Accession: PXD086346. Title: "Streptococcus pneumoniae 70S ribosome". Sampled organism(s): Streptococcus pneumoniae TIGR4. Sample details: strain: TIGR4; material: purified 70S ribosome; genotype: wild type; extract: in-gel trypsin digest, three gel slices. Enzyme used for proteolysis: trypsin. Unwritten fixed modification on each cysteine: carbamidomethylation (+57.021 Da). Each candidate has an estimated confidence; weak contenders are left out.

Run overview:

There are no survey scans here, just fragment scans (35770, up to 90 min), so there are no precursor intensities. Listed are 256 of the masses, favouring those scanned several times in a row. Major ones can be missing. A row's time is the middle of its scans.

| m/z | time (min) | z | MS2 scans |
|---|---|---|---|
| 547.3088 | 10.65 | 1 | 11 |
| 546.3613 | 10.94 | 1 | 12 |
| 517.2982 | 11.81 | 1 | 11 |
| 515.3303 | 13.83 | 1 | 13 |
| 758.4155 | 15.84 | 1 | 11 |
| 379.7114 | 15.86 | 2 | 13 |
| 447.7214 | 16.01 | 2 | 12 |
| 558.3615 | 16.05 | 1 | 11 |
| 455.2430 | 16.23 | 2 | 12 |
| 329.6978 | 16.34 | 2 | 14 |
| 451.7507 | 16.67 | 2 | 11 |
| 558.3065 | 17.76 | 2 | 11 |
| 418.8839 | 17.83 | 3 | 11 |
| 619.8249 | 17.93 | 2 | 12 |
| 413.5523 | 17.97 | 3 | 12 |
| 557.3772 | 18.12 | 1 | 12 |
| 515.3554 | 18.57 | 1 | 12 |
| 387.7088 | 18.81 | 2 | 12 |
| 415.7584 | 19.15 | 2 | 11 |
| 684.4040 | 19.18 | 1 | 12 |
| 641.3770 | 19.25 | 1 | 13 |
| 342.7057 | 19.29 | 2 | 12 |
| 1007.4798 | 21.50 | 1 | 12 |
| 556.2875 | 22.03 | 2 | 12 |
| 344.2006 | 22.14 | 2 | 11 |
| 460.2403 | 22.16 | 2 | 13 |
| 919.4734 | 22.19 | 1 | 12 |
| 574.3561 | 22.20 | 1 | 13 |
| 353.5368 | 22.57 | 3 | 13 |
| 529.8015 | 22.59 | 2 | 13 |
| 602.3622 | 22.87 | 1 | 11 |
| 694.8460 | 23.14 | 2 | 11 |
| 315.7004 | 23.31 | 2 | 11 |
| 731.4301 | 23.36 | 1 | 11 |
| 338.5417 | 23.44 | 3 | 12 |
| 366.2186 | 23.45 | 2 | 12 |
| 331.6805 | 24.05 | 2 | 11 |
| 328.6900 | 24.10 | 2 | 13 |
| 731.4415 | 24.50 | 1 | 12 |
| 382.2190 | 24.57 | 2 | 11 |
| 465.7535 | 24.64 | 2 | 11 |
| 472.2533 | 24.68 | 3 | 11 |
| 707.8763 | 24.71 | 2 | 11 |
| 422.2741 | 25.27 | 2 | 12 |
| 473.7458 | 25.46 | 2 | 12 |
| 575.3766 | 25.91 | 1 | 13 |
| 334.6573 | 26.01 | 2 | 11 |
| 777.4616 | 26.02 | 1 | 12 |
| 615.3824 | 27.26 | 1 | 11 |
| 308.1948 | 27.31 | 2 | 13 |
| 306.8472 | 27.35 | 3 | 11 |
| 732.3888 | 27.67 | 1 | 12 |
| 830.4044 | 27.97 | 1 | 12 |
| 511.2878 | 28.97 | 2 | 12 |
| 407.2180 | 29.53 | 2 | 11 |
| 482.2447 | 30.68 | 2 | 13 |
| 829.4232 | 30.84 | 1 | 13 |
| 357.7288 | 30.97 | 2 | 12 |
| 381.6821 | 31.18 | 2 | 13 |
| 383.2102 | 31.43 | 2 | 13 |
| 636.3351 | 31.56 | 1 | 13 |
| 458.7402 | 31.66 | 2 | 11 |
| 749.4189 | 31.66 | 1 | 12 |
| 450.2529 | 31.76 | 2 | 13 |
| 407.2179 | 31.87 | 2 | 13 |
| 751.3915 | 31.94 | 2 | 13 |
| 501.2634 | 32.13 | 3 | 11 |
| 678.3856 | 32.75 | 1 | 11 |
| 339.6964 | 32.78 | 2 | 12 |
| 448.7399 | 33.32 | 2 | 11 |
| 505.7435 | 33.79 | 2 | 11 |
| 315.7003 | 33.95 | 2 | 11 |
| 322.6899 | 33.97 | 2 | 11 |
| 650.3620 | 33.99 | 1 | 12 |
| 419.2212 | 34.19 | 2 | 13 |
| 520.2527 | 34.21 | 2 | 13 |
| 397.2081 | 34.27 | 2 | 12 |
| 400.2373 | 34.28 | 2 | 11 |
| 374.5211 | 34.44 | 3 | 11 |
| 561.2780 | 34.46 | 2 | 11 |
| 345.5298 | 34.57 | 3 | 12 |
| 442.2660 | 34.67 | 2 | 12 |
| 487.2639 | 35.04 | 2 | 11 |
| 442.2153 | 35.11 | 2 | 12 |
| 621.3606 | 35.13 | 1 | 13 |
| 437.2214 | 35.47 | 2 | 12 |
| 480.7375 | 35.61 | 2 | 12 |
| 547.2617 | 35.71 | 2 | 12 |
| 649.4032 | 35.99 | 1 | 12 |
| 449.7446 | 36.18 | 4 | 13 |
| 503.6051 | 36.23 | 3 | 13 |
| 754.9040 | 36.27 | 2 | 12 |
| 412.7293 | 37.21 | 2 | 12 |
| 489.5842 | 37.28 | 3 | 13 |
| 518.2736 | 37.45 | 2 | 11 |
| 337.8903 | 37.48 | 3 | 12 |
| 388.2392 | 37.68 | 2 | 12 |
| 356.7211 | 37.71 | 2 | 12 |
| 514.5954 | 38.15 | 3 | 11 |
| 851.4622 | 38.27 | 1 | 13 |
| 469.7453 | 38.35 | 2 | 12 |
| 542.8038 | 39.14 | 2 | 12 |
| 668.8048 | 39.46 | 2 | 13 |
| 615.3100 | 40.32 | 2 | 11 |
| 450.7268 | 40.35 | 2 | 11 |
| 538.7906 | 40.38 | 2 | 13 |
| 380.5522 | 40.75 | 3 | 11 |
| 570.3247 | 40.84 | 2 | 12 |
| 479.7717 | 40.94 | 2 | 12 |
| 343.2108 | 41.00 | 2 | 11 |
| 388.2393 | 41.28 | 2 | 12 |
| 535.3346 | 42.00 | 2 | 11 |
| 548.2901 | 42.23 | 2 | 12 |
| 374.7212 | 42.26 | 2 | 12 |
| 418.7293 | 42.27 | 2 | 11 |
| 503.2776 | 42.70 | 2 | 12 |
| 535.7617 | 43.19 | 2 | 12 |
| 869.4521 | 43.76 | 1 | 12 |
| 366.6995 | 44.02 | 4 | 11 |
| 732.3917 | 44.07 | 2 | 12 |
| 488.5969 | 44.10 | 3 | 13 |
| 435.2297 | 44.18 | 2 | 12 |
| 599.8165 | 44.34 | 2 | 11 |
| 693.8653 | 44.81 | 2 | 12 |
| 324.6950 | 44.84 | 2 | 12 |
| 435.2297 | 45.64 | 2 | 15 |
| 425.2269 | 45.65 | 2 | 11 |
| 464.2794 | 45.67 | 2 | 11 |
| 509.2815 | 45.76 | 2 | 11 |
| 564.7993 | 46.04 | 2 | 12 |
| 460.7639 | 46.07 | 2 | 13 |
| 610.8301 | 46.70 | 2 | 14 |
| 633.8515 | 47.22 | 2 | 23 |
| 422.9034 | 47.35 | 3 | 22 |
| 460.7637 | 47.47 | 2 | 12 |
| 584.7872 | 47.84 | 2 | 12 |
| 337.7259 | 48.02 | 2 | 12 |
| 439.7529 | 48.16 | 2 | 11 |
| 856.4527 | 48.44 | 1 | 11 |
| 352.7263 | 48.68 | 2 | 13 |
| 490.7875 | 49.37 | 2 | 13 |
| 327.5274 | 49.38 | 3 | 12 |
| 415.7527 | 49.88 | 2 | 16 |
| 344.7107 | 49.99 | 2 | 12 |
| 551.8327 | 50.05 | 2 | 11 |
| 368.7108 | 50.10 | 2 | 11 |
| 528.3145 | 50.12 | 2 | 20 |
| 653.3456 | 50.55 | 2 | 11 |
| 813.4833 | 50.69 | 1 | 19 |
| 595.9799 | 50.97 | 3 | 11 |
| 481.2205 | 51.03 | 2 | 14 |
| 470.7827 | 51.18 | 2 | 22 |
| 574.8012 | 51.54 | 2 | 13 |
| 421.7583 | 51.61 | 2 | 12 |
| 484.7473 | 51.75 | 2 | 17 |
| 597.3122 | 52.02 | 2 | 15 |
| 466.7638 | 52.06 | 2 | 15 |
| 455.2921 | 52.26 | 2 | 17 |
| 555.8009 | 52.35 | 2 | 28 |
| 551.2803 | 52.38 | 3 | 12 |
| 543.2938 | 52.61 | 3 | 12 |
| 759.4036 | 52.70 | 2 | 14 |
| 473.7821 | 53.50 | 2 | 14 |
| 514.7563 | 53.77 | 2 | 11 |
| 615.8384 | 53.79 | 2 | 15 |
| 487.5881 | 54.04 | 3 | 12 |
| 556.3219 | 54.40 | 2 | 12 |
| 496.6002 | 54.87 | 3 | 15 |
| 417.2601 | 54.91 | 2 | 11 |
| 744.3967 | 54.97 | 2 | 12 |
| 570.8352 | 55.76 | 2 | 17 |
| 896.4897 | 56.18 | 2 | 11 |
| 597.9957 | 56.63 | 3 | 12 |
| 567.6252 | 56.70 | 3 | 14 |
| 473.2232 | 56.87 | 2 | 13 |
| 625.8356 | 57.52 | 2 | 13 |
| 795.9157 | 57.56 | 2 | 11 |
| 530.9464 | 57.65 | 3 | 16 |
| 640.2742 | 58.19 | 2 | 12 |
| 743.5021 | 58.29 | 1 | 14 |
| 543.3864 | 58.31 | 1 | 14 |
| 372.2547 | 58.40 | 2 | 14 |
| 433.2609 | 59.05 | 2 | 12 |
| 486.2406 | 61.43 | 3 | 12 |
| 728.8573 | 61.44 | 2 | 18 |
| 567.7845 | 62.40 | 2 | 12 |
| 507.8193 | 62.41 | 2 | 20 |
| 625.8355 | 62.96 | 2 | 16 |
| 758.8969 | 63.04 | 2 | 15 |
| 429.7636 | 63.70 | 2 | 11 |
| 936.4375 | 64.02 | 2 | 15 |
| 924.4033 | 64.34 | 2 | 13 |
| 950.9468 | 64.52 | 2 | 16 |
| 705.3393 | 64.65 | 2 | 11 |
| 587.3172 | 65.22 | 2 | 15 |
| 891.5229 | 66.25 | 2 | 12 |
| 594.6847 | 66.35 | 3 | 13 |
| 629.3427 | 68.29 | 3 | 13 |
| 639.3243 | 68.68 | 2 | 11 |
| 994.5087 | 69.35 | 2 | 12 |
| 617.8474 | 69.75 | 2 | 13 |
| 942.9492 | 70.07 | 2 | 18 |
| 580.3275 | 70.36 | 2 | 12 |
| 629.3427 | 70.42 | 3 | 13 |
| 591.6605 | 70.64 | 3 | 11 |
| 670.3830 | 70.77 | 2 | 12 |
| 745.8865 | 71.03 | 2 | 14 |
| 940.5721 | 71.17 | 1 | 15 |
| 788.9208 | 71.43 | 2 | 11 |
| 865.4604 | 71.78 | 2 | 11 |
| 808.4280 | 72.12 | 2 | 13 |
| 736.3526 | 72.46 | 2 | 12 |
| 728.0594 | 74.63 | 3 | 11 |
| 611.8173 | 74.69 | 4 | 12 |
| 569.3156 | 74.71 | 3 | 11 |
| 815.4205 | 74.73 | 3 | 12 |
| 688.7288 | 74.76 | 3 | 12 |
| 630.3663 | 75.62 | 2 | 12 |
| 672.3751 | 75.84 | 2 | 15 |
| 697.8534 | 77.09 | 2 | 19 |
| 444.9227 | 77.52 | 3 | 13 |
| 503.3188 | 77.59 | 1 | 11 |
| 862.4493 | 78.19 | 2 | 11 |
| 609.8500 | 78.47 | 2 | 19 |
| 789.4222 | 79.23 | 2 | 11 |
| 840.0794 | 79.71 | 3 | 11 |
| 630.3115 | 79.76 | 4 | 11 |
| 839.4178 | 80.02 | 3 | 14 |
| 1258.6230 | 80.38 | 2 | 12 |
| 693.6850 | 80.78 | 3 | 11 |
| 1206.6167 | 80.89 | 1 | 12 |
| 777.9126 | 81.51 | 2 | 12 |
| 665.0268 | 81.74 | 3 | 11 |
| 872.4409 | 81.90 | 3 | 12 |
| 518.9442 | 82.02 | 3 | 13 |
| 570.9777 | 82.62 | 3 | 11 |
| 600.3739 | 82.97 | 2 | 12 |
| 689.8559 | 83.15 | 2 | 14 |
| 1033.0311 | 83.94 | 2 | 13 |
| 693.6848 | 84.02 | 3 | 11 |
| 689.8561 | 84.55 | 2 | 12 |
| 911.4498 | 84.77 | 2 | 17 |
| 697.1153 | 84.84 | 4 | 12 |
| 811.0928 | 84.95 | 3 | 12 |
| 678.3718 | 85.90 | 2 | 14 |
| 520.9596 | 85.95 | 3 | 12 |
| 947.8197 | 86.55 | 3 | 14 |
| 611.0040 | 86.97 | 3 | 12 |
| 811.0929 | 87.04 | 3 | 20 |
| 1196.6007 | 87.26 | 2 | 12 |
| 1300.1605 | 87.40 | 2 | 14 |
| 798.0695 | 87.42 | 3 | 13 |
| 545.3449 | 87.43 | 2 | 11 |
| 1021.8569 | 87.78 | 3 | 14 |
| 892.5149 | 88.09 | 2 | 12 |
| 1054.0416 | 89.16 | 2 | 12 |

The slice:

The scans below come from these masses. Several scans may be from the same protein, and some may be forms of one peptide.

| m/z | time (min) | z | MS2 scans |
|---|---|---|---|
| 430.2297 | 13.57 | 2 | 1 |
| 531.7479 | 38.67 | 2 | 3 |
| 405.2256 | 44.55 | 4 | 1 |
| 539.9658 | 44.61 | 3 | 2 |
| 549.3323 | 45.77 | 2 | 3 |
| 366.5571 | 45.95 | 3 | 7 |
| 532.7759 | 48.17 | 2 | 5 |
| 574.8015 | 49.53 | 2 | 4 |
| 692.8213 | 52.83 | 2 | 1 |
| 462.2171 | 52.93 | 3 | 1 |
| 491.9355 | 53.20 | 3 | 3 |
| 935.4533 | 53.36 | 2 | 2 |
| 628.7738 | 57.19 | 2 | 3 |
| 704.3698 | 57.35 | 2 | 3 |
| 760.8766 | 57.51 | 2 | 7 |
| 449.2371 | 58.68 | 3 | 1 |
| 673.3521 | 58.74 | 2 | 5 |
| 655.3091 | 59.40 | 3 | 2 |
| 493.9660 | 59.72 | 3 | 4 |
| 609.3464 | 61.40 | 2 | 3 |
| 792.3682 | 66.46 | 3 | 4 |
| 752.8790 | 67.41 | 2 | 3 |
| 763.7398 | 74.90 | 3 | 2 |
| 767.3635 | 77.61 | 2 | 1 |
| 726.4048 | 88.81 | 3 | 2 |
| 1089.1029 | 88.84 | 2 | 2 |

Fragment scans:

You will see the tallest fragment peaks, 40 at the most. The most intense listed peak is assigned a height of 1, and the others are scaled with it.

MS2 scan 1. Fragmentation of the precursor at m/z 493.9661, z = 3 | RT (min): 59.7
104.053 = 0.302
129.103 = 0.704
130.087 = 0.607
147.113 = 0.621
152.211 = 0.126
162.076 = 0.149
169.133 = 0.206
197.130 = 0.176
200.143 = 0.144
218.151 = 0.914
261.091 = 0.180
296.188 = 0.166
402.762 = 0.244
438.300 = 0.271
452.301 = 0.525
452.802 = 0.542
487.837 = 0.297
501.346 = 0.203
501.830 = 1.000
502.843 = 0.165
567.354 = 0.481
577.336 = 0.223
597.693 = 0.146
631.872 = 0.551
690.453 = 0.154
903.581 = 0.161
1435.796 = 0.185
Fragment ions: y1 +K at 147.113, y2 +A at 218.151, b7²⁺ at 402.762, b8 +V at 903.581, b8²⁺ at 452.301, b9²⁺ +V at 501.830, b10²⁺ +M at 567.354, b11²⁺ +E at 631.872, y1-H2O at 129.103, y1-NH3 at 130.087, b2-NH3 at 296.188, b6-NH3 at 690.453, PV-CO internal at 169.133, PV internal at 197.130, ME internal at 261.091, imm(M) at 104.053, b8²⁺ 13C at 452.802
Rank 1: RRPAILPVVMEAK - 99%
Protein: Ribonuclease J (rnjB, A0A4L1HL03)

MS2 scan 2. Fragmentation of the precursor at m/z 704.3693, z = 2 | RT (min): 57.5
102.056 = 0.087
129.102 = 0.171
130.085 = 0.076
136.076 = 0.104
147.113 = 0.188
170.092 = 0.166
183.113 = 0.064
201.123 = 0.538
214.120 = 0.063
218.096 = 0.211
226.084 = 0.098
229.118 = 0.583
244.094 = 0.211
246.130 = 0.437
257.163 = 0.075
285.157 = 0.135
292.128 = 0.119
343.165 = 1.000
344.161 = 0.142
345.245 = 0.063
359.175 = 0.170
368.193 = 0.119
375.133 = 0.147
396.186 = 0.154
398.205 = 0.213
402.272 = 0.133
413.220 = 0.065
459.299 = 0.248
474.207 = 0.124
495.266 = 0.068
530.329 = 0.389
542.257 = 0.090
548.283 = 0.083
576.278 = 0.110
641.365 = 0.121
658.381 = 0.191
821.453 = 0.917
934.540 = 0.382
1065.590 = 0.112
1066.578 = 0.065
Fragment ions: y1 +K at 147.113, y3 +VV at 345.245, y4 +G at 402.272, y5 +G at 459.299, y6 +A at 530.329, y7 +Q at 658.381, y8 +Y at 821.453, y9 +I at 934.540, y10 +M at 1065.590, b2 +VE at 229.118, b3 +N at 343.165, b4 +M at 474.207, y1-H2O at 129.102, y1-NH3 at 130.085, y7-NH3 at 641.365, a2 at 201.123, GGV internal at 214.120, EN-H2O internal at 226.084, EN internal at 244.094, AGGV internal at 285.157, YQ internal at 292.128, NMI internal at 359.175, ENM internal at 375.133, imm(E) at 102.056, imm(Y) at 136.076
Rank 1: VENMIYQAGGVVK - 99%
Protein: Ribonuclease J (rnjB, A0A4L1HL03)

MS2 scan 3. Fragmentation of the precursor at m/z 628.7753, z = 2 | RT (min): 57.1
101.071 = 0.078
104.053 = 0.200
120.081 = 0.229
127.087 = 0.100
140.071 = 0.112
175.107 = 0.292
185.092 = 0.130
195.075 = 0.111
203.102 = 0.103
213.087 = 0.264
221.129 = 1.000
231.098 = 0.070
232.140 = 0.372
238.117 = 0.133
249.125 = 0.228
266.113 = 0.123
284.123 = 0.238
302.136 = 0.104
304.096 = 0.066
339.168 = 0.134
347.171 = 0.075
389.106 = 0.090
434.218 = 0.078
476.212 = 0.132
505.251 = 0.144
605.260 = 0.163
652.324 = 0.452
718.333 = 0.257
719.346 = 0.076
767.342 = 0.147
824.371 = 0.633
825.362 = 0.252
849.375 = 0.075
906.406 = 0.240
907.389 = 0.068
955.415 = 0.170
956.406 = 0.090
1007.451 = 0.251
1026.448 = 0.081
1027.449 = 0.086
Fragment ions: y3 +QMR at 434.218, y4 +A at 505.251, y5 +F at 652.324, y6 +D at 767.342, y7 +G at 824.371, y8 +M at 955.415, y9 +A at 1026.448, b2 +ET at 231.098, b3 +A at 302.136, b2-H2O at 213.087, b3-H2O at 284.123, a2 at 203.102, MGD internal at 304.096, FAQ internal at 347.171, imm(Q) at 101.071, imm(M) at 104.053, imm(F) at 120.081, y9 13C at 1027.449
Rank 1: ETAMGDFAQMR - 99%
Protein: Amino acid ABC transporter, amino acid-binding protein/permease protein (SP_0453, A0A0H2UNP9)

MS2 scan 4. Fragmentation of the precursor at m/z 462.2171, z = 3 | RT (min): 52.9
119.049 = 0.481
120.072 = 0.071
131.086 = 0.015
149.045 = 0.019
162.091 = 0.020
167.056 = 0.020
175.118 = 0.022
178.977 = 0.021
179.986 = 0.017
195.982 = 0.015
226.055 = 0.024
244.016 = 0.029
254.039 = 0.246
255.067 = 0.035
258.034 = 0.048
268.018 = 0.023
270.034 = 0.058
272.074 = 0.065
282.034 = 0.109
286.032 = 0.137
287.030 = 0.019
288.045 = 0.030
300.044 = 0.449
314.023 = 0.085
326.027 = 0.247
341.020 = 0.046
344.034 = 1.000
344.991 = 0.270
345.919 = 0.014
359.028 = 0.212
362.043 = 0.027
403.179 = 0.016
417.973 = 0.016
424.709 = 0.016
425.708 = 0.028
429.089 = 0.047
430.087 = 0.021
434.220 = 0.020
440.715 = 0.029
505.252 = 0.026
Fragment ions: y1 +R at 175.118, y3 +QM at 434.220, y4 +A at 505.252
Rank 1: KETAMGDFAQMR - 90%
Protein: Amino acid ABC transporter, amino acid-binding protein/permease protein (SP_0453, A0A0H2UNP9)

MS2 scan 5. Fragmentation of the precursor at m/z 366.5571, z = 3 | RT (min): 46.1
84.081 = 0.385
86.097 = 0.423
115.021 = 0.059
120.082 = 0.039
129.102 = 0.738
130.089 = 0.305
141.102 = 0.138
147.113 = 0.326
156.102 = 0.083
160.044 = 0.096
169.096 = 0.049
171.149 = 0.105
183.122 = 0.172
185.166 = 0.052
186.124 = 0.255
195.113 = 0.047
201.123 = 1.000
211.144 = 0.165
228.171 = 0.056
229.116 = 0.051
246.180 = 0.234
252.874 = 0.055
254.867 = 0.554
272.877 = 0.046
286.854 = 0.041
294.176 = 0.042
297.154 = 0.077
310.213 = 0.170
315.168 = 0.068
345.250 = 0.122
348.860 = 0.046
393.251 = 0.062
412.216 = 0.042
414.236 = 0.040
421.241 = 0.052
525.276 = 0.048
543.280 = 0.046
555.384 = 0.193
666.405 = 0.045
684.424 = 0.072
Fragment ions: y1 +K at 147.113, y2 +V at 246.180, y3 +V at 345.250, y5 +PL at 555.384, y6 +E at 684.424, b2 +DL at 229.116, b4 +GK at 414.236, b5 +E at 543.280, y1-H2O at 129.102, y2-H2O at 228.171, b5-H2O at 525.276, a2 at 201.123, GKE-H2O internal at 297.154, PLV internal at 310.213, GKE internal at 315.168, GKEP internal at 412.216, imm(K-NH3) at 84.081, imm(L/I) at 86.097
Rank 1: DLGKEPLVVK - 99%
Protein: Amino acid ABC transporter, amino acid-binding protein/permease protein (SP_0453, A0A0H2UNP9)

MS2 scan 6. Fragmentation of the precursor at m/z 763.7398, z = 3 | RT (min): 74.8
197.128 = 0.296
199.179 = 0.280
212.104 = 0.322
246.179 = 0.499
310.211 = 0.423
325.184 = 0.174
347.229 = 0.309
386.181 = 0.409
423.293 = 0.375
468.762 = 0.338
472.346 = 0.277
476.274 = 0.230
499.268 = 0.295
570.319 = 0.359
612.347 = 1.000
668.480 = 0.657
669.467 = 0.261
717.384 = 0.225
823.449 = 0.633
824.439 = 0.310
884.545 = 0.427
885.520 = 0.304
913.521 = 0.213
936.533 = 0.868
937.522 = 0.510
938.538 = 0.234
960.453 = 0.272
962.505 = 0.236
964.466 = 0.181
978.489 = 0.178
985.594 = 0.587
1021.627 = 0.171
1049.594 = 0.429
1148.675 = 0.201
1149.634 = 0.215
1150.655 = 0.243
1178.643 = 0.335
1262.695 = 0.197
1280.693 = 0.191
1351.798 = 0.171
Fragment ions: y2 +VK at 246.179, y4 +LL at 472.346, y6 +PV at 668.480, y8 +SE at 884.545, y9 +T at 985.594, y10 +Y at 1148.675, b5 at 570.319, b6 +F at 717.384, b9 +SSS at 978.489, PVL internal at 310.211, PVLL internal at 423.293
Rank 1: KQEIAFSSSYYTSEPVLLVK - 90%
Protein: Amino acid ABC transporter, amino acid-binding protein/permease protein (SP_0453, A0A0H2UNP9)
Probable second peptide in the scan: RNDLLPNLIETVK, 2+, precursor 762.94. Ions: y3 at 347.229, b3 at 386.181, y4 at 476.274, b5 at 612.347

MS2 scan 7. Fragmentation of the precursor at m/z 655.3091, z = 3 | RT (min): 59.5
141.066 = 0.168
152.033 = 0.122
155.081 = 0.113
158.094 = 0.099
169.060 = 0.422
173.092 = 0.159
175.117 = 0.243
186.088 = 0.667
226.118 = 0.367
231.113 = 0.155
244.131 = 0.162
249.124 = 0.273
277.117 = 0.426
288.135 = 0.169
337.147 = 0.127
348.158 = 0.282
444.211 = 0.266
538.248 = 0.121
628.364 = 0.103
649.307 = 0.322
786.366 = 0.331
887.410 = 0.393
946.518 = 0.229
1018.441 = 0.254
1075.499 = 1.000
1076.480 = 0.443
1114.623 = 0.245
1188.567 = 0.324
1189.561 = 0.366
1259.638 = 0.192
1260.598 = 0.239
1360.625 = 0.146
Fragment ions: y1 +R at 175.117, y5 at 649.307, y6 +H at 786.366, y7 +T at 887.410, y7²⁺ at 444.211, y8 +M at 1018.441, y9²⁺ +G at 538.248, y10 +L at 1188.567, y12 +TA at 1360.625, b2 +GQ at 186.088, b2-NH3 at 169.060, a2 at 158.094, AT-H2O internal at 155.081, AT internal at 173.092, FE-CO internal at 249.124, FE internal at 277.117, y10 13C at 1189.561
Rank 1: GQFEAATALGMTHNQTMR - 99%
Protein: Amino acid ABC transporter, amino acid-binding protein/permease protein (SP_0453, A0A0H2UNP9)

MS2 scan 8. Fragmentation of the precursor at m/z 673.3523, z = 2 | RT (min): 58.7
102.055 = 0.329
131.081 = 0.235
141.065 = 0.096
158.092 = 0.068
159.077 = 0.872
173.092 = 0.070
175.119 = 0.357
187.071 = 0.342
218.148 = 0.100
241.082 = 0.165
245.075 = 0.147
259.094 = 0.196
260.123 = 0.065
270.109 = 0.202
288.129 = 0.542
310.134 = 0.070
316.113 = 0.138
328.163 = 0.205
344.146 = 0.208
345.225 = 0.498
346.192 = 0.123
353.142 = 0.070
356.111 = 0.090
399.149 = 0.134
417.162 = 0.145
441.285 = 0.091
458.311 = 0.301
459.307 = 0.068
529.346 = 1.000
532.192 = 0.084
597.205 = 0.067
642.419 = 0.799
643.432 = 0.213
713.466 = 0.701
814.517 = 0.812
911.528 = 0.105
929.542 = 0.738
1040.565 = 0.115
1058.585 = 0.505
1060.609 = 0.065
Fragment ions: y1 +R at 175.119, y3 +GL at 345.225, y4 +I at 458.311, y5 +A at 529.346, y7 +AI at 713.466, y8 +T at 814.517, y9 +D at 929.542, y10 +E at 1058.585, b2 +TG at 159.077, b4 +EE at 417.162, b5 +D at 532.192, y1-NH3 at 158.092, y4-NH3 at 441.285, y9-H2O at 911.528, y10-H2O at 1040.565, b2-H2O at 141.065, b3-H2O at 270.109, b4-H2O at 399.149, a2 at 131.081, a3 at 260.123, TA internal at 173.092, GE internal at 187.071, EE-H2O internal at 241.082, ED internal at 245.075, EE internal at 259.094, GEE internal at 316.113, imm(E) at 102.055
Rank 1: TGEEDTAIAIGLR - 99%
Protein: Amino acid ABC transporter, amino acid-binding protein/permease protein (SP_0453, A0A0H2UNP9)

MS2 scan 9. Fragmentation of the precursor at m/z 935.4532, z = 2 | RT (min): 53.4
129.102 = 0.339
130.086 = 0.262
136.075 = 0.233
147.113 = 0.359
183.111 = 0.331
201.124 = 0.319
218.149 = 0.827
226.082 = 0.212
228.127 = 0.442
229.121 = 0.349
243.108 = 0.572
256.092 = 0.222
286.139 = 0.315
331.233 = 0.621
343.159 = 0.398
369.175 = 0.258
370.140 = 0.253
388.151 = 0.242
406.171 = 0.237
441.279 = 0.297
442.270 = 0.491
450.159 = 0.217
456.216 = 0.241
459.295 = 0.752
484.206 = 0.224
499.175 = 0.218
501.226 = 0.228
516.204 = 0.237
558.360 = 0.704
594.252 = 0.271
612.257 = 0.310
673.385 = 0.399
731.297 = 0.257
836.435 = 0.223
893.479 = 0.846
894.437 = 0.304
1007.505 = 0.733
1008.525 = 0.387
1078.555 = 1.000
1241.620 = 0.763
Fragment ions: y1 +K at 147.113, y2 +A at 218.149, y3 +I at 331.233, y4 +Q at 459.295, y5 +V at 558.360, y6 +D at 673.385, y7 +Y at 836.435, y8 +G at 893.479, y9 +N at 1007.505, y10 +A at 1078.555, y11 +Y at 1241.620, b2 +ID at 229.121, b3 +G at 286.139, b5 +TN at 501.226, y1-H2O at 129.102, y1-NH3 at 130.086, y4-H2O at 441.279, y4-NH3 at 442.270, b4-H2O at 369.175, b5-NH3 at 484.206, b6-NH3 at 612.257, a2 at 201.124, NQ internal at 243.108, DVQ internal at 343.159, NQY internal at 406.171, NGYD internal at 450.159, imm(Y) at 136.075
Rank 1: IDGTNQYANGYDVQIAK - 99%
Protein: Amino acid ABC transporter, amino acid-binding protein/permease protein (SP_0453, A0A0H2UNP9)

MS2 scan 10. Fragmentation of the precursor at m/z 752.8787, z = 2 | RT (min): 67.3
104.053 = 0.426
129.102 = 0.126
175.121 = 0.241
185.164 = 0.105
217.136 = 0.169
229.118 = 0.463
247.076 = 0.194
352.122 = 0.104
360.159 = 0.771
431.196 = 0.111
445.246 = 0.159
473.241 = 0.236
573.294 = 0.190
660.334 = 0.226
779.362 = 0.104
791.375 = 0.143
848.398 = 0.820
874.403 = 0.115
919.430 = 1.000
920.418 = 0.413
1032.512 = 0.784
Fragment ions: y1 +R at 175.121, y5 at 573.294, y6 +S at 660.334, y7 +M at 791.375, y8 +G at 848.398, y9 +A at 919.430, y10 +I at 1032.512, b2 +ID at 229.118, b3 +M at 360.159, b4 +I at 473.241, a4 at 445.246, DM internal at 247.076, imm(M) at 104.053
Rank 1: IDMIIAGMSPTAER - 99%
Protein: Amino acid ABC transporter, amino acid-binding protein/permease protein (SP_0453, A0A0H2UNP9)

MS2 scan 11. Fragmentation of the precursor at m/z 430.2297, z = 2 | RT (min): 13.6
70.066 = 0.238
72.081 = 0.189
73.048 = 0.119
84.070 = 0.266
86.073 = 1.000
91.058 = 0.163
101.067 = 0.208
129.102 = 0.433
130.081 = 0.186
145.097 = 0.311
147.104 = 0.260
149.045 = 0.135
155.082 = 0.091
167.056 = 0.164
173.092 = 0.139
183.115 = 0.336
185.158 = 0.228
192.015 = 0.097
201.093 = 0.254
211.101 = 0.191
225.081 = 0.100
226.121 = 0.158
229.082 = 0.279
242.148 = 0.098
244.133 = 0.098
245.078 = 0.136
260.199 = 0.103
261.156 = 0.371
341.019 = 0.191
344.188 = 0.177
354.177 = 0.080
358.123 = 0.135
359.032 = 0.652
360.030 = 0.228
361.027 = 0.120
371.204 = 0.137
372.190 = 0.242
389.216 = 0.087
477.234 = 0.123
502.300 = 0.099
Fragment ions: y2 +NK at 261.156, y4 +SE at 477.234, y6²⁺ +PL at 344.188, b2 +TA at 173.092, y1-H2O at 129.102, y2-NH3 at 244.133, y3-H2O at 372.190, b2-H2O at 155.082, a2 at 145.097, a3 at 242.148, imm(P) at 70.066
Rank 1: TAPLSENK - 90%
Protein: Amino acid ABC transporter, amino acid-binding protein/permease protein (SP_0453, A0A0H2UNP9)

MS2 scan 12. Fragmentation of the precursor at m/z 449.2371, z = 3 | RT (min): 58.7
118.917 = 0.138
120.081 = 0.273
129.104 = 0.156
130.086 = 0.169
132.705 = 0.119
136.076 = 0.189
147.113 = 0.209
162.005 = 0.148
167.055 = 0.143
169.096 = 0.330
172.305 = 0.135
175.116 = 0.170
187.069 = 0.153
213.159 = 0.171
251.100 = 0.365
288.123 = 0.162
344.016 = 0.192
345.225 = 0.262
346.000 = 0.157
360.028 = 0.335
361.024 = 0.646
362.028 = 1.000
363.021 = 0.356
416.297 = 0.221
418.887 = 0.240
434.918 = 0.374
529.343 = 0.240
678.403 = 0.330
Same neutral mass as scan 8, at another charge and at about the same time. The peaks in common include that scan's y1, y3 and y5.
Fragment ions: y1 +R at 175.116, y3 +GL at 345.225, y5 +AI at 529.343, b3 +TGE at 288.123
Rank 1: TGEEDTAIAIGLR - 90%
Protein: Amino acid ABC transporter, amino acid-binding protein/permease protein (SP_0453, A0A0H2UNP9)

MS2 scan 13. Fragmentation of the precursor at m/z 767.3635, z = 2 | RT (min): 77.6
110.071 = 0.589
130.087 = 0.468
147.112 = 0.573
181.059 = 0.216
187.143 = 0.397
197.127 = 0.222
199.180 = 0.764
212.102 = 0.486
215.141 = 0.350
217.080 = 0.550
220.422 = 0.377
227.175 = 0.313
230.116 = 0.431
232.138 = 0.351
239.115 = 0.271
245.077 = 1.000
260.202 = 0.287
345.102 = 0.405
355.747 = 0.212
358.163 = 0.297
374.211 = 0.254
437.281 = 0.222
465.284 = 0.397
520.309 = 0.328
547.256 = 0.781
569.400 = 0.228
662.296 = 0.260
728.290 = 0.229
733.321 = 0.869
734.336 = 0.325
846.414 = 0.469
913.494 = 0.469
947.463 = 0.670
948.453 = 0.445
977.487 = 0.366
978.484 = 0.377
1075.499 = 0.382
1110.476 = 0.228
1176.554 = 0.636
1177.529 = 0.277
Fragment ions: y2 +GR at 232.138, y4 +WE at 547.256, y5 +D at 662.296, y6 +A at 733.321, y7 +I at 846.414, y8 +T at 947.463, y9 +Q at 1075.499, y10 +T at 1176.554, b2 +DE at 245.077, b3 +I at 358.163, a2 at 217.080
Rank 1: DEITQTIADWEGR - 99%
Protein: Ribonuclease J (rnjB, A0A4L1HL03)

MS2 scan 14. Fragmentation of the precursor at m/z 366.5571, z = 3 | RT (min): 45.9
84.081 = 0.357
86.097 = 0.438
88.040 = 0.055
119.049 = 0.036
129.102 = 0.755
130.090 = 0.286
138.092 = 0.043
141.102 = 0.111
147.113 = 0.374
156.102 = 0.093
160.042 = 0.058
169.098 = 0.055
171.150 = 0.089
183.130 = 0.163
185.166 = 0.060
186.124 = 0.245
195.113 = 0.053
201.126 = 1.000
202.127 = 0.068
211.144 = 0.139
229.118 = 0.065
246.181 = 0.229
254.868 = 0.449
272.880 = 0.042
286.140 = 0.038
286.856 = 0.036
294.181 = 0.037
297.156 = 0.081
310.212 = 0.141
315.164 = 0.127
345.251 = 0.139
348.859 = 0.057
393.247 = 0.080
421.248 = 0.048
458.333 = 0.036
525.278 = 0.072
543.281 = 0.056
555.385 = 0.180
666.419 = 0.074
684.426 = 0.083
The same precursor as scan 5 and at about the same time. Recurring here: scan 5's b2, b5, y1, y2, y3, y5 and y6.
Fragment ions: y1 +K at 147.113, y2 +V at 246.181, y3 +V at 345.251, y4 +L at 458.333, y5 +P at 555.385, y6 +E at 684.426, b2 +DL at 229.118, b3 +G at 286.140, b5 +KE at 543.281, y1-H2O at 129.102, y6-H2O at 666.419, a1 at 88.040, a2 at 201.126, GK internal at 186.124, PL internal at 211.144, GKE-H2O internal at 297.156, PLV internal at 310.212, GKE internal at 315.164, imm(K-NH3) at 84.081, imm(L/I) at 86.097
Rank 1: DLGKEPLVVK - 99%
Protein: Amino acid ABC transporter, amino acid-binding protein/permease protein (SP_0453, A0A0H2UNP9)

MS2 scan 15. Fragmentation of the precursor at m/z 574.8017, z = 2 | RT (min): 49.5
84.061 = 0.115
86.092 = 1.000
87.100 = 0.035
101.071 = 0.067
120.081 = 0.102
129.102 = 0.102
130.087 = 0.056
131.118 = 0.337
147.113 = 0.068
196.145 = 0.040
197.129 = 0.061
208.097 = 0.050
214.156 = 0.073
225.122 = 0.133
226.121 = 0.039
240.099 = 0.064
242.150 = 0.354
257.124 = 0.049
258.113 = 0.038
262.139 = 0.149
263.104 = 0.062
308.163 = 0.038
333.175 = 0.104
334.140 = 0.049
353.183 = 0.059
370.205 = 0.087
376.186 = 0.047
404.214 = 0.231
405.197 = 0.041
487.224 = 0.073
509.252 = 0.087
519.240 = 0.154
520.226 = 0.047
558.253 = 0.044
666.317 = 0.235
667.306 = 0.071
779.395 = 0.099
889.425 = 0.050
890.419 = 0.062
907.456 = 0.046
Fragment ions: y1 +K at 147.113, y2 +D at 262.139, y3 +A at 333.175, y4 +A at 404.214, y5 +D at 519.240, y6 +F at 666.317, y7 +I at 779.395, y8 +Q at 907.456, b2 +IQ at 242.150, b3 +Q at 370.205, y1-H2O at 129.102, y1-NH3 at 130.087, y8-H2O at 889.425, y8-NH3 at 890.419, y9-H2O²⁺ at 509.252, b2-NH3 at 225.122, b3-NH3 at 353.183, a2 at 214.156, QQ internal at 257.124, FD internal at 263.104, FDA internal at 334.140, IFD internal at 376.186, imm(Q) at 101.071, imm(F) at 120.081
Rank 1: IQQIFDAADK - 99%
Protein: Ribonuclease J (rnjB, A0A4L1HL03)

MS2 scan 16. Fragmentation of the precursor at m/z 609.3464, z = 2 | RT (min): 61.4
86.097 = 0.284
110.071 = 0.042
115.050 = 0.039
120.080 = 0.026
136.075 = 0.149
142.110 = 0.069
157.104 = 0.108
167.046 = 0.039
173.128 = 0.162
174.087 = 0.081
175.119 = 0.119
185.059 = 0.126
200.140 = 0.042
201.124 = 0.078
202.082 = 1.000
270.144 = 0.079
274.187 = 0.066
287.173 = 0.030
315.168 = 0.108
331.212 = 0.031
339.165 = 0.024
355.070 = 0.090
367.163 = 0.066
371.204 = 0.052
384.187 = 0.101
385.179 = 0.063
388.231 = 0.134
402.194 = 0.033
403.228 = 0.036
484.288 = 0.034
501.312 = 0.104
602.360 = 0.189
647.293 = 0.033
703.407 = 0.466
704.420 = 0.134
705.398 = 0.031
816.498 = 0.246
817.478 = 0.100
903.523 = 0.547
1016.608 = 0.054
Fragment ions: y1 +R at 175.119, y2 +V at 274.187, y3 +G at 331.212, y4 +G at 388.231, y5 +L at 501.312, y6 +T at 602.360, y7 +T at 703.407, y8 +L at 816.498, y9 +S at 903.523, y10 +I at 1016.608, b2 +SN at 202.082, b3 +I at 315.168, b4 +S at 402.194, y4-NH3 at 371.204, y5-NH3 at 484.288, b2-NH3 at 185.059, b4-H2O at 384.187, a2 at 174.087, a3 at 287.173, GG internal at 115.050, IS-CO internal at 173.128, IS internal at 201.124, imm(L/I) at 86.097
Rank 1: SNISLTTLGGVR - 99%
Protein: Ribonuclease J (rnjB, A0A4L1HL03)

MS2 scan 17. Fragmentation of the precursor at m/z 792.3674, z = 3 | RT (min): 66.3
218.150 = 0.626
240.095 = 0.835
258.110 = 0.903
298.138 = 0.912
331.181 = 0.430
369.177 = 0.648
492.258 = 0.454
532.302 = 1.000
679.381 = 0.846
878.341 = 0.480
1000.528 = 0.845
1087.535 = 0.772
Fragment ions: y2 +AK at 218.150, y5 +SQV at 532.302, y6 +F at 679.381, y9 +SSF at 1000.528, y10 +S at 1087.535, b2 +EQ at 258.110, y6-H2O²⁺ at 331.181, b2-H2O at 240.095, PAEA internal at 369.177
Rank 1: EQPAEATTTEETSSSFFSQVAK - 90%
Protein: Amino acid ABC transporter, amino acid-binding protein/permease protein (SP_0453, A0A0H2UNP9)

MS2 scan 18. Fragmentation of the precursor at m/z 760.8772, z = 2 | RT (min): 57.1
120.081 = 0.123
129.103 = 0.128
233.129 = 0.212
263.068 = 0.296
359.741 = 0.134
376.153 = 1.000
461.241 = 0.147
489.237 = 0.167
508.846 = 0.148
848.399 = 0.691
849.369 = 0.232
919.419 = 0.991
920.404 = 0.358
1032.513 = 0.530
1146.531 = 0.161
Compared with scan 10, this peptide measures about 16.00 Da heavier. Shared peaks include scan 10's y8, y9 and y10. Shifted by that mass: scan 10's b3 to 376.153, b4 to 489.237.
Fragment ions: y8 at 848.399, y9 +A at 919.419, y10 +I at 1032.513, b3 +IDM[Oxidation] at 376.153, b4 +I at 489.237, b11 at 1146.531, a4 at 461.241, DM[Oxidation] internal at 263.068
Rank 1: IDM[Oxidation]IIAGMSPTAER - 90%
Protein: Amino acid ABC transporter, amino acid-binding protein/permease protein (SP_0453, A0A0H2UNP9)

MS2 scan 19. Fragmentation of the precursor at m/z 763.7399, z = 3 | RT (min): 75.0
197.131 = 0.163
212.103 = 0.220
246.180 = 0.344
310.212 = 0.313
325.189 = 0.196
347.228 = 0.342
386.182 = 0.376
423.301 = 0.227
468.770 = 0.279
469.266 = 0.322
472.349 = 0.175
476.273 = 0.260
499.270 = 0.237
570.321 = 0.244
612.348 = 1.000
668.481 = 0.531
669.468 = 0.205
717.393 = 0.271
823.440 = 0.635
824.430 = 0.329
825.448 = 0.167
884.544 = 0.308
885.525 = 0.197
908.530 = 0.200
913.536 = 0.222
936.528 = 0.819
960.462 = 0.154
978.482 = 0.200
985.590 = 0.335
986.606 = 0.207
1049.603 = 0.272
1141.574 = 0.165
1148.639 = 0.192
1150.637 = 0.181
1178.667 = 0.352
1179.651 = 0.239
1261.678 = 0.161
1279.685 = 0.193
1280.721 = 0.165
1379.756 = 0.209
The same precursor as scan 6 and at about the same time. Shared peaks include that scan's b5, b6, b9, y2, y4, y6, y8 and y9.
Fragment ions: y2 +VK at 246.180, y4 +LL at 472.349, y6 +PV at 668.481, y8 +SE at 884.544, y9 +T at 985.590, y10 +Y at 1148.639, b5 at 570.321, b6 +F at 717.393, b9 +SSS at 978.482, b10 +Y at 1141.574, b9-H2O at 960.462, PVL internal at 310.212
Rank 1: KQEIAFSSSYYTSEPVLLVK - 90%
Protein: Amino acid ABC transporter, amino acid-binding protein/permease protein (SP_0453, A0A0H2UNP9)
Probable second peptide in the scan: RNDLLPNLIETVK, 2+, precursor 762.94. Ions: y3 at 347.228, y4 at 476.273, b5 at 612.348, b7 at 823.440, y8 at 913.536, b8 at 936.528, b9 at 1049.603

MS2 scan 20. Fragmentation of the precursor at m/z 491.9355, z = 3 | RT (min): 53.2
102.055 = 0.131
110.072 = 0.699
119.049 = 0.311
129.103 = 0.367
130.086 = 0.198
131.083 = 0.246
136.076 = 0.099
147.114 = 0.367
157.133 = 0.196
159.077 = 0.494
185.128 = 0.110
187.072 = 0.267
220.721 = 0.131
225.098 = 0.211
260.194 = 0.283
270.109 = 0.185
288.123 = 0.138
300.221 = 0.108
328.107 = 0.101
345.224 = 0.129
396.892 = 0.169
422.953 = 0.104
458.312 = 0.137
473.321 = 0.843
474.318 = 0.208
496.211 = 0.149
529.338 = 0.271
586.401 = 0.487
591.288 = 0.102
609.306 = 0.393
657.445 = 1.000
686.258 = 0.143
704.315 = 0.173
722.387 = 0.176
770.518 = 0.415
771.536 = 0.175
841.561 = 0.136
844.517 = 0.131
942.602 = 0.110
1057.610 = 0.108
Against scan 8, this peptide measures about 128.09 Da heavier. Shared peaks include that scan's b2. Moved by the same mass: that scan's y3 to 473.321 (y4 here), y4 to 586.401 (y5 here), y5 to 657.445 (y6 here), y7 to 841.561 (y8 here), y8 to 942.602 (y9 here).
Fragment ions: y1 +K at 147.114, y4 +GLR at 473.321, y5 +I at 586.401, y6 +A at 657.445, y7 +I at 770.518, y8 +A at 841.561, y9 +T at 942.602, b2 +TG at 159.077, b3 +E at 288.123, y1-H2O at 129.103, y1-NH3 at 130.086, b3-H2O at 270.109, b7-H2O at 686.258, a2 at 131.083, AI-CO internal at 157.133, AI internal at 185.128, GE internal at 187.072, imm(E) at 102.055
Rank 1: TGEEDTAIAIGLRK - 99%
Protein: Amino acid ABC transporter, amino acid-binding protein/permease protein (SP_0453, A0A0H2UNP9)

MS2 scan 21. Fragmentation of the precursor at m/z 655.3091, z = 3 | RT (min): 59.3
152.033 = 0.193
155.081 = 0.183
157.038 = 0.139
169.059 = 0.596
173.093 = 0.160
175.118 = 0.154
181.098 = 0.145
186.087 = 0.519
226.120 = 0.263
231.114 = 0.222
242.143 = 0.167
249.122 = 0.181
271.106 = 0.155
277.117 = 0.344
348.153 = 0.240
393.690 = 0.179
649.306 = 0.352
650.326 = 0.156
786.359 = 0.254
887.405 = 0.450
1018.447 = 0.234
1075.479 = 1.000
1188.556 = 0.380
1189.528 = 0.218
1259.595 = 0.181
Same precursor as scan 7 and at about the same time. Shared peaks include that scan's b2, y1, y5, y6, y7, y8 and y10.
Fragment ions: y1 +R at 175.118, y5 at 649.306, y6 +H at 786.359, y6²⁺ at 393.690, y7 +T at 887.405, y8 +M at 1018.447, y9 +G at 1075.479, y10 +L at 1188.556, y11 +A at 1259.595, b2 +GQ at 186.087, b2-NH3 at 169.059, AT-H2O internal at 155.081, AT internal at 173.093, FE-CO internal at 249.122, FE internal at 277.117, FEA internal at 348.153
Rank 1: GQFEAATALGMTHNQTMR - 99%
Protein: Amino acid ABC transporter, amino acid-binding protein/permease protein (SP_0453, A0A0H2UNP9)

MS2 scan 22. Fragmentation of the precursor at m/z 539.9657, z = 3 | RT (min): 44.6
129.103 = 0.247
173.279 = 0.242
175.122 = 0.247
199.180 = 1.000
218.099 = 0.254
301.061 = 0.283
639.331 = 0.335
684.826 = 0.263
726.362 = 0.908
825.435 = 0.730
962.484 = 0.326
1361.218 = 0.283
Fragment ions: y1 +R at 175.122, y6 at 639.331, y7 +S at 726.362, y8 +V at 825.435, y9 +H at 962.484, a2 at 199.180
Rank 1: LITQSLHVSGHGNVR - 90%
Protein: Ribonuclease J (rnjB, A0A4L1HL03)

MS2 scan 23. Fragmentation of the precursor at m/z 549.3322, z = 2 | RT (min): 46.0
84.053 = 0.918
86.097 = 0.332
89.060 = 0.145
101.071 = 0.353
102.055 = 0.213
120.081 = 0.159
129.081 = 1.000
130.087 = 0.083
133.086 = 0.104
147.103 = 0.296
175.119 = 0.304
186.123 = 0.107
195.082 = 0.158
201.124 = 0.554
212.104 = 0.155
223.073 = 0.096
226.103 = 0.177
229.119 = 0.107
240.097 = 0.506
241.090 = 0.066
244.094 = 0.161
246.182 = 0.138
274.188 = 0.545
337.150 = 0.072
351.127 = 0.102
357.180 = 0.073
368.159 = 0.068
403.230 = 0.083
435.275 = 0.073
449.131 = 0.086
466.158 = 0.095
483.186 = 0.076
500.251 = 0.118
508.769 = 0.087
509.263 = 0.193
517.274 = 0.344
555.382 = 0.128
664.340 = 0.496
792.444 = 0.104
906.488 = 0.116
The same neutral mass as scan 5, at another charge and at about the same time. Recurring here: scan 5's b2, y2 and y5.
Fragment ions: y2 +VK at 246.182, y5 +PLV at 555.382, y8²⁺ +GKE at 435.275, b2 +DL at 229.119, y1-NH3 at 130.087, a2 at 201.124, imm(L/I) at 86.097, imm(E) at 102.055
Rank 1: DLGKEPLVVK - 90%
Protein: Amino acid ABC transporter, amino acid-binding protein/permease protein (SP_0453, A0A0H2UNP9)

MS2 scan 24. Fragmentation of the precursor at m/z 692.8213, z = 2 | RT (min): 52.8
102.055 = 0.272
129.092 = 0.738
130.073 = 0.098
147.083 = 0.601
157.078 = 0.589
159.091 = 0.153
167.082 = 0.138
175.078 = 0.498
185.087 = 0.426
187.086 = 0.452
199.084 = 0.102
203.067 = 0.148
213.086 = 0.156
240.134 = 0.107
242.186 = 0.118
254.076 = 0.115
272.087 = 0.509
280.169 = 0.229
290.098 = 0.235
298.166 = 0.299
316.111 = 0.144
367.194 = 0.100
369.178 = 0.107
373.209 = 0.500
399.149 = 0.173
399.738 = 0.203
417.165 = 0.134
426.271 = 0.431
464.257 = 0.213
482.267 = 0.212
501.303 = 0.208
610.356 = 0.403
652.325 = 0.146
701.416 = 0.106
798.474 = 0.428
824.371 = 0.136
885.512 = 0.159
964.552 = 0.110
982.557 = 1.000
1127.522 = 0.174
Fragment ions: y5 at 652.325, y7 +GD at 824.371, b2-H2O at 240.134, imm(E) at 102.055
Rank 1: KETAMGDFAQMR - 60%
Protein: Amino acid ABC transporter, amino acid-binding protein/permease protein (SP_0453, A0A0H2UNP9), if the peptide is right
Probable second peptide in the scan: SSDSSVGEETLPSPSLKPEK, 3+, precursor 692.01. Ions: b3 at 290.098, y3 at 373.209, y4 at 501.303, y6 at 701.416, y7 at 798.474, y9 at 982.557

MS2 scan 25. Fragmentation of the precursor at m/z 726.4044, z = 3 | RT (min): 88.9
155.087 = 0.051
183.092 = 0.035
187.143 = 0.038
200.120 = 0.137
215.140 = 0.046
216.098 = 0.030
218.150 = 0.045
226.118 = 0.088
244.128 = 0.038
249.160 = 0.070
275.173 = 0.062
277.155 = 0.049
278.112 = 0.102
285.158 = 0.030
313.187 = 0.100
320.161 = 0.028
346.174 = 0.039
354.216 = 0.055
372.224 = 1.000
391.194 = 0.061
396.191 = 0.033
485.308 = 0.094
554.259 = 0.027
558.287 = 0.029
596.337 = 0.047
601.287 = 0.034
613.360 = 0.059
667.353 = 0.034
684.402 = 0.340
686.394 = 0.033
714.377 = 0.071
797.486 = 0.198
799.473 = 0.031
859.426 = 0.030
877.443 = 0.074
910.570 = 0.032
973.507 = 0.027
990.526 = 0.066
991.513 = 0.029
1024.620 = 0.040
Fragment ions: y2 +AK at 218.150, y3 +G at 275.173, y4 +P at 372.224, y5 +I at 485.308, y6 +Q at 613.360, y7 +A at 684.402, y8 +I at 797.486, y9 +L at 910.570, y10 +N at 1024.620, b2 +IT at 215.140, b5 +SQQ at 558.287, b7 +GV at 714.377, b8 +Y at 877.443, b9 +L at 990.526, y4-H2O at 354.216, y6-NH3 at 596.337, b8-H2O at 859.426, b9-NH3 at 973.507, a2 at 187.143, SQ internal at 216.098, PGA internal at 226.118, YL-CO internal at 249.160, YL internal at 277.155, YN internal at 278.112, QGV internal at 285.158, IAQ internal at 313.187, GVY internal at 320.161, YLYN internal at 554.259
Rank 1: ITSQQGVYLYNLIAQIPGAK - 99%
Protein: Amino acid ABC transporter, amino acid-binding protein/permease protein (SP_0453, A0A0H2UNP9)

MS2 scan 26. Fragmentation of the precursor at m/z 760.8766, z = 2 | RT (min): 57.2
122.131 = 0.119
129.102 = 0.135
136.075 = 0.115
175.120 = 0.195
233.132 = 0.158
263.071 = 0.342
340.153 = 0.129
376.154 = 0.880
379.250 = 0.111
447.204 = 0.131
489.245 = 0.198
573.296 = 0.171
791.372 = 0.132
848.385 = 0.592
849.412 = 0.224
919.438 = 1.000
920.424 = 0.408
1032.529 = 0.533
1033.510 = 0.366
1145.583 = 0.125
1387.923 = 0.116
The same precursor as scan 18 and at about the same time. Shared peaks include that scan's b3, b4, y8, y9 and y10.
Fragment ions: y1 +R at 175.120, y5 at 573.296, y7 +MS at 791.372, y8 +G at 848.385, y9 +A at 919.438, y10 +I at 1032.529, y11 +I at 1145.583, b3 +IDM[Oxidation] at 376.154, b4 +I at 489.245, DM[Oxidation] internal at 263.071
Rank 1: IDM[Oxidation]IIAGMSPTAER - 99%
Protein: Amino acid ABC transporter, amino acid-binding protein/permease protein (SP_0453, A0A0H2UNP9)

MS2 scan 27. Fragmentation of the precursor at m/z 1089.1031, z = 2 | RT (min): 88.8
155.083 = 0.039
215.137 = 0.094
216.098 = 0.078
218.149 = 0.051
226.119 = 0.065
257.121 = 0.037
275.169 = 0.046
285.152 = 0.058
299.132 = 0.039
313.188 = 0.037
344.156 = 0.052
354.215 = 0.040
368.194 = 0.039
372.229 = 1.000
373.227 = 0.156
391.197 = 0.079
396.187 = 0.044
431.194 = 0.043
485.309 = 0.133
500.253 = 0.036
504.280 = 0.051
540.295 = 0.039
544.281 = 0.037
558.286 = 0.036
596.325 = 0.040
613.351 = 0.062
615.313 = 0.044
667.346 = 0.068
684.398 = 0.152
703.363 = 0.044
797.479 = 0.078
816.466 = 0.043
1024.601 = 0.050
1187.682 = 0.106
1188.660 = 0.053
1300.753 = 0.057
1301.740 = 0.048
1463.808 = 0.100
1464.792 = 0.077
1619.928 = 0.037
The same neutral mass as scan 25, in a different charge state and at about the same time. Recurring here: that scan's b5, y2, y3, y4, y5, y7, y8 and y10.
Fragment ions: y2 +AK at 218.149, y3 +G at 275.169, y4 +P at 372.229, y5 +I at 485.309, y7 +AQ at 684.398, y8 +I at 797.479, y10 +NL at 1024.601, y11 +Y at 1187.682, y12 +L at 1300.753, y13 +Y at 1463.808, y15 +GV at 1619.928, b2 +IT at 215.137, b5 +SQQ at 558.286, b6 +G at 615.313, y4-H2O at 354.215, y6-NH3 at 596.325, SQ internal at 216.098, PGA internal at 226.119, QQ internal at 257.121, QGV internal at 285.152, IAQ internal at 313.188, SQQ internal at 344.156, LYN internal at 391.197, LYNL internal at 504.280
Rank 1: ITSQQGVYLYNLIAQIPGAK - 99%
Protein: Amino acid ABC transporter, amino acid-binding protein/permease protein (SP_0453, A0A0H2UNP9)

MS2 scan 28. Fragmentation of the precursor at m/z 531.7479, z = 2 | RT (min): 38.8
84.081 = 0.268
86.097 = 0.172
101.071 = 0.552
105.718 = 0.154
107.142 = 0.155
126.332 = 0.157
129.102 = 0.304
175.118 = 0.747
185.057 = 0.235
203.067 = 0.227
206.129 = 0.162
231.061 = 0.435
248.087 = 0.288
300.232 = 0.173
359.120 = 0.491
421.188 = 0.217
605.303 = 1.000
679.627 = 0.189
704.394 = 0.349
Fragment ions: y1 +R at 175.118, y3 +MD at 421.188, y5 +AL at 605.303, b2 +DD at 231.061, b3 +Q at 359.120, a2 at 203.067, imm(L/I) at 86.097, imm(Q) at 101.071
Rank 1: DDQVALMDR - 99%
Protein: Amino acid ABC transporter, amino acid-binding protein/permease protein (SP_0453, A0A0H2UNP9)

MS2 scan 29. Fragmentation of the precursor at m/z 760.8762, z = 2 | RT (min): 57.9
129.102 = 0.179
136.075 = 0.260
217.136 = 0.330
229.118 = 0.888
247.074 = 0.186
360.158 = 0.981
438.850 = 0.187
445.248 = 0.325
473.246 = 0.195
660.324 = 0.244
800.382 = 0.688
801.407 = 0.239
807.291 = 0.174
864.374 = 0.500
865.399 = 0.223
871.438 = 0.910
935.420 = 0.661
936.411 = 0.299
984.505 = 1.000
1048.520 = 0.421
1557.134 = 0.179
Compared with scan 10, the neutral mass is about 16.00 Da heavier. Shared peaks include scan 10's b2, b3, b4 and y6. Shifted by that mass: scan 10's y8 to 864.374, y9 to 935.420, y10 to 1048.520.
Fragment ions: y6 at 660.324, y8 +GM[Oxidation] at 864.374, y9 +A at 935.420, y10 +I at 1048.520, b2 +ID at 229.118, b3 +M at 360.158, b4 +I at 473.246, y8-CH4SO at 800.382, y10-CH4SO at 984.505, a4 at 445.248, DM internal at 247.074
Rank 1: IDMIIAGM[Oxidation]SPTAER - 90%
Protein: Amino acid ABC transporter, amino acid-binding protein/permease protein (SP_0453, A0A0H2UNP9)

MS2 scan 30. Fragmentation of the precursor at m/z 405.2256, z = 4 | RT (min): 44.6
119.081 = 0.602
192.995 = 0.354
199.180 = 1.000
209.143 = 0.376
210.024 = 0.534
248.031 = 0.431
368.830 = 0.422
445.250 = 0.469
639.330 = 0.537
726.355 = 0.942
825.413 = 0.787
Fragment ions: y4 at 445.250, y6 +GH at 639.330, y7 +S at 726.355, a2 at 199.180
Rank 1: LITQSLHVSGHGNVR - 60%
Protein: Ribonuclease J (rnjB, A0A4L1HL03), if the peptide is right

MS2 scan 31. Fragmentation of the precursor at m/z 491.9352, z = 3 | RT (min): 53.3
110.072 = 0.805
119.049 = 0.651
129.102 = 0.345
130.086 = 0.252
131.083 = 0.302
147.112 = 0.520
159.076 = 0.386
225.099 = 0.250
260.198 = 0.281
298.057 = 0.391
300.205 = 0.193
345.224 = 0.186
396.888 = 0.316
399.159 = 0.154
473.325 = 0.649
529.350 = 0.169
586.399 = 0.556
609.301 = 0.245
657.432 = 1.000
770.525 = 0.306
The same precursor as scan 20 and at about the same time. Recurring here: scan 20's b2, y1, y4, y5, y6 and y7.
Fragment ions: y1 +K at 147.112, y4 +GLR at 473.325, y5 +I at 586.399, y6 +A at 657.432, y7 +I at 770.525, b2 +TG at 159.076, y1-H2O at 129.102, y1-NH3 at 130.086, a2 at 131.083
Rank 1: TGEEDTAIAIGLRK - 90%
Protein: Amino acid ABC transporter, amino acid-binding protein/permease protein (SP_0453, A0A0H2UNP9)

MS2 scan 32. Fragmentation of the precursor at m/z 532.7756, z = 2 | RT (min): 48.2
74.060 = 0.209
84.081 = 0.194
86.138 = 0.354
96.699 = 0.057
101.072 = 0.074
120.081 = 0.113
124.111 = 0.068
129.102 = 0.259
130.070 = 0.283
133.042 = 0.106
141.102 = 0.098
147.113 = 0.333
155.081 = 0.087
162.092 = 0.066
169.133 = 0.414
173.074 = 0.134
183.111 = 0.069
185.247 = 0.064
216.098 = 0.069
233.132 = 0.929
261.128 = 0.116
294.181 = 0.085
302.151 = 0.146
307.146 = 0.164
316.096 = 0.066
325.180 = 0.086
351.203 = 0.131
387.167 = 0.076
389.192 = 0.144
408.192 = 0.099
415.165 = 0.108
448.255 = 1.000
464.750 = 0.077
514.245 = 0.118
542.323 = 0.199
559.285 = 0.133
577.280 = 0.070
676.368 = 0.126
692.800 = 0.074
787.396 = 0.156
Fragment ions: y1 +K at 147.113, y2 +F at 294.181, y3 +G at 351.203, y4 +P at 448.255, y6 +VE at 676.368, b2 +M[Oxidation]I at 261.128, y1-H2O at 129.102, y5-H2O at 559.285, y7-NH3 at 787.396, a2 at 233.132, PG internal at 155.081, PGF internal at 302.151, imm(K-NH3) at 84.081, imm(Q) at 101.072, imm(F) at 120.081
Rank 1: M[Oxidation]IQVEPGFK - 99%
Protein: Amino acid ABC transporter, amino acid-binding protein/permease protein (SP_0453, A0A0H2UNP9)

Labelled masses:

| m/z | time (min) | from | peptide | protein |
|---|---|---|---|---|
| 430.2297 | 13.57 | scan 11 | TAPLSENK | Amino acid ABC transporter, amino acid-binding protein/permease protein (A0A0H2UNP9) |
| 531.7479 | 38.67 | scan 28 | DDQVALMDR | Amino acid ABC transporter, amino acid-binding protein/permease protein (A0A0H2UNP9) |
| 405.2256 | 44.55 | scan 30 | LITQSLHVSGHGNVR (uncertain) | rnjB, if the peptide is right |
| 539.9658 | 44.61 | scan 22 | LITQSLHVSGHGNVR | rnjB |
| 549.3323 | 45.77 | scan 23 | DLGKEPLVVK | Amino acid ABC transporter, amino acid-binding protein/permease protein (A0A0H2UNP9) |
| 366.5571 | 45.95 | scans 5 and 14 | DLGKEPLVVK | Amino acid ABC transporter, amino acid-binding protein/permease protein (A0A0H2UNP9) |
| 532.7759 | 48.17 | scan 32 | M[Oxidation]IQVEPGFK | Amino acid ABC transporter, amino acid-binding protein/permease protein (A0A0H2UNP9) |
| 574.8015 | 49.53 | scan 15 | IQQIFDAADK | rnjB |
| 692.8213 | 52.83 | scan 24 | KETAMGDFAQMR (uncertain) | Amino acid ABC transporter, amino acid-binding protein/permease protein (A0A0H2UNP9), if the peptide is right |
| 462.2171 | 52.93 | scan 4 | KETAMGDFAQMR | Amino acid ABC transporter, amino acid-binding protein/permease protein (A0A0H2UNP9) |
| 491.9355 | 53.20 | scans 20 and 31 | TGEEDTAIAIGLRK | Amino acid ABC transporter, amino acid-binding protein/permease protein (A0A0H2UNP9) |
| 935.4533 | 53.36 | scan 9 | IDGTNQYANGYDVQIAK | Amino acid ABC transporter, amino acid-binding protein/permease protein (A0A0H2UNP9) |
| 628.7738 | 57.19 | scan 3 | ETAMGDFAQMR | Amino acid ABC transporter, amino acid-binding protein/permease protein (A0A0H2UNP9) |
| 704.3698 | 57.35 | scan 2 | VENMIYQAGGVVK | rnjB |
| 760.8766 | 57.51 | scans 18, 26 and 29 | IDM[Oxidation]IIAGMSPTAER | Amino acid ABC transporter, amino acid-binding protein/permease protein (A0A0H2UNP9) |
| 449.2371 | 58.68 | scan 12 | TGEEDTAIAIGLR | Amino acid ABC transporter, amino acid-binding protein/permease protein (A0A0H2UNP9) |
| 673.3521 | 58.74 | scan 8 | TGEEDTAIAIGLR | Amino acid ABC transporter, amino acid-binding protein/permease protein (A0A0H2UNP9) |
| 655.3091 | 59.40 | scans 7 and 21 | GQFEAATALGMTHNQTMR | Amino acid ABC transporter, amino acid-binding protein/permease protein (A0A0H2UNP9) |
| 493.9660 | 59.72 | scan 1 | RRPAILPVVMEAK | rnjB |
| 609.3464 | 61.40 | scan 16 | SNISLTTLGGVR | rnjB |
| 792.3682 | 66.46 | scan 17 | EQPAEATTTEETSSSFFSQVAK | Amino acid ABC transporter, amino acid-binding protein/permease protein (A0A0H2UNP9) |
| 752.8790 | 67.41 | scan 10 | IDMIIAGMSPTAER | Amino acid ABC transporter, amino acid-binding protein/permease protein (A0A0H2UNP9) |
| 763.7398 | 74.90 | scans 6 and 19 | KQEIAFSSSYYTSEPVLLVK | Amino acid ABC transporter, amino acid-binding protein/permease protein (A0A0H2UNP9) |
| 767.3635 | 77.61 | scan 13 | DEITQTIADWEGR | rnjB |
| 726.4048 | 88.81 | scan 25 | ITSQQGVYLYNLIAQIPGAK | Amino acid ABC transporter, amino acid-binding protein/permease protein (A0A0H2UNP9) |
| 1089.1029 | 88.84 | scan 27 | ITSQQGVYLYNLIAQIPGAK | Amino acid ABC transporter, amino acid-binding protein/permease protein (A0A0H2UNP9) |

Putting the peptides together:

- Scans 1, 2, 13, 15, 16 and 22: 6 peptides of Ribonuclease J (rnjB, A0A4L1HL03). These scans cover residues 2-13, 210-222, 235-244, 342-369 and 541-553 of its 553 residues. Scan 30 may belong here too.
- Scans 3, 4, 5, 6, 7, 8, 9, 10, 11, 12, 14, 17, 18, 19, 20, 21, 23, 25, 26, 27, 28, 29, 31 and 32: 14 peptides of Amino acid ABC transporter, amino acid-binding protein/permease protein (SP_0453, A0A0H2UNP9). These scans cover residues 53-69, 74-83, 98-131, 150-181, 211-233, 251-259, 263-284, 323-330 and 406-423 of its 521 residues. Scan 24 may belong here too.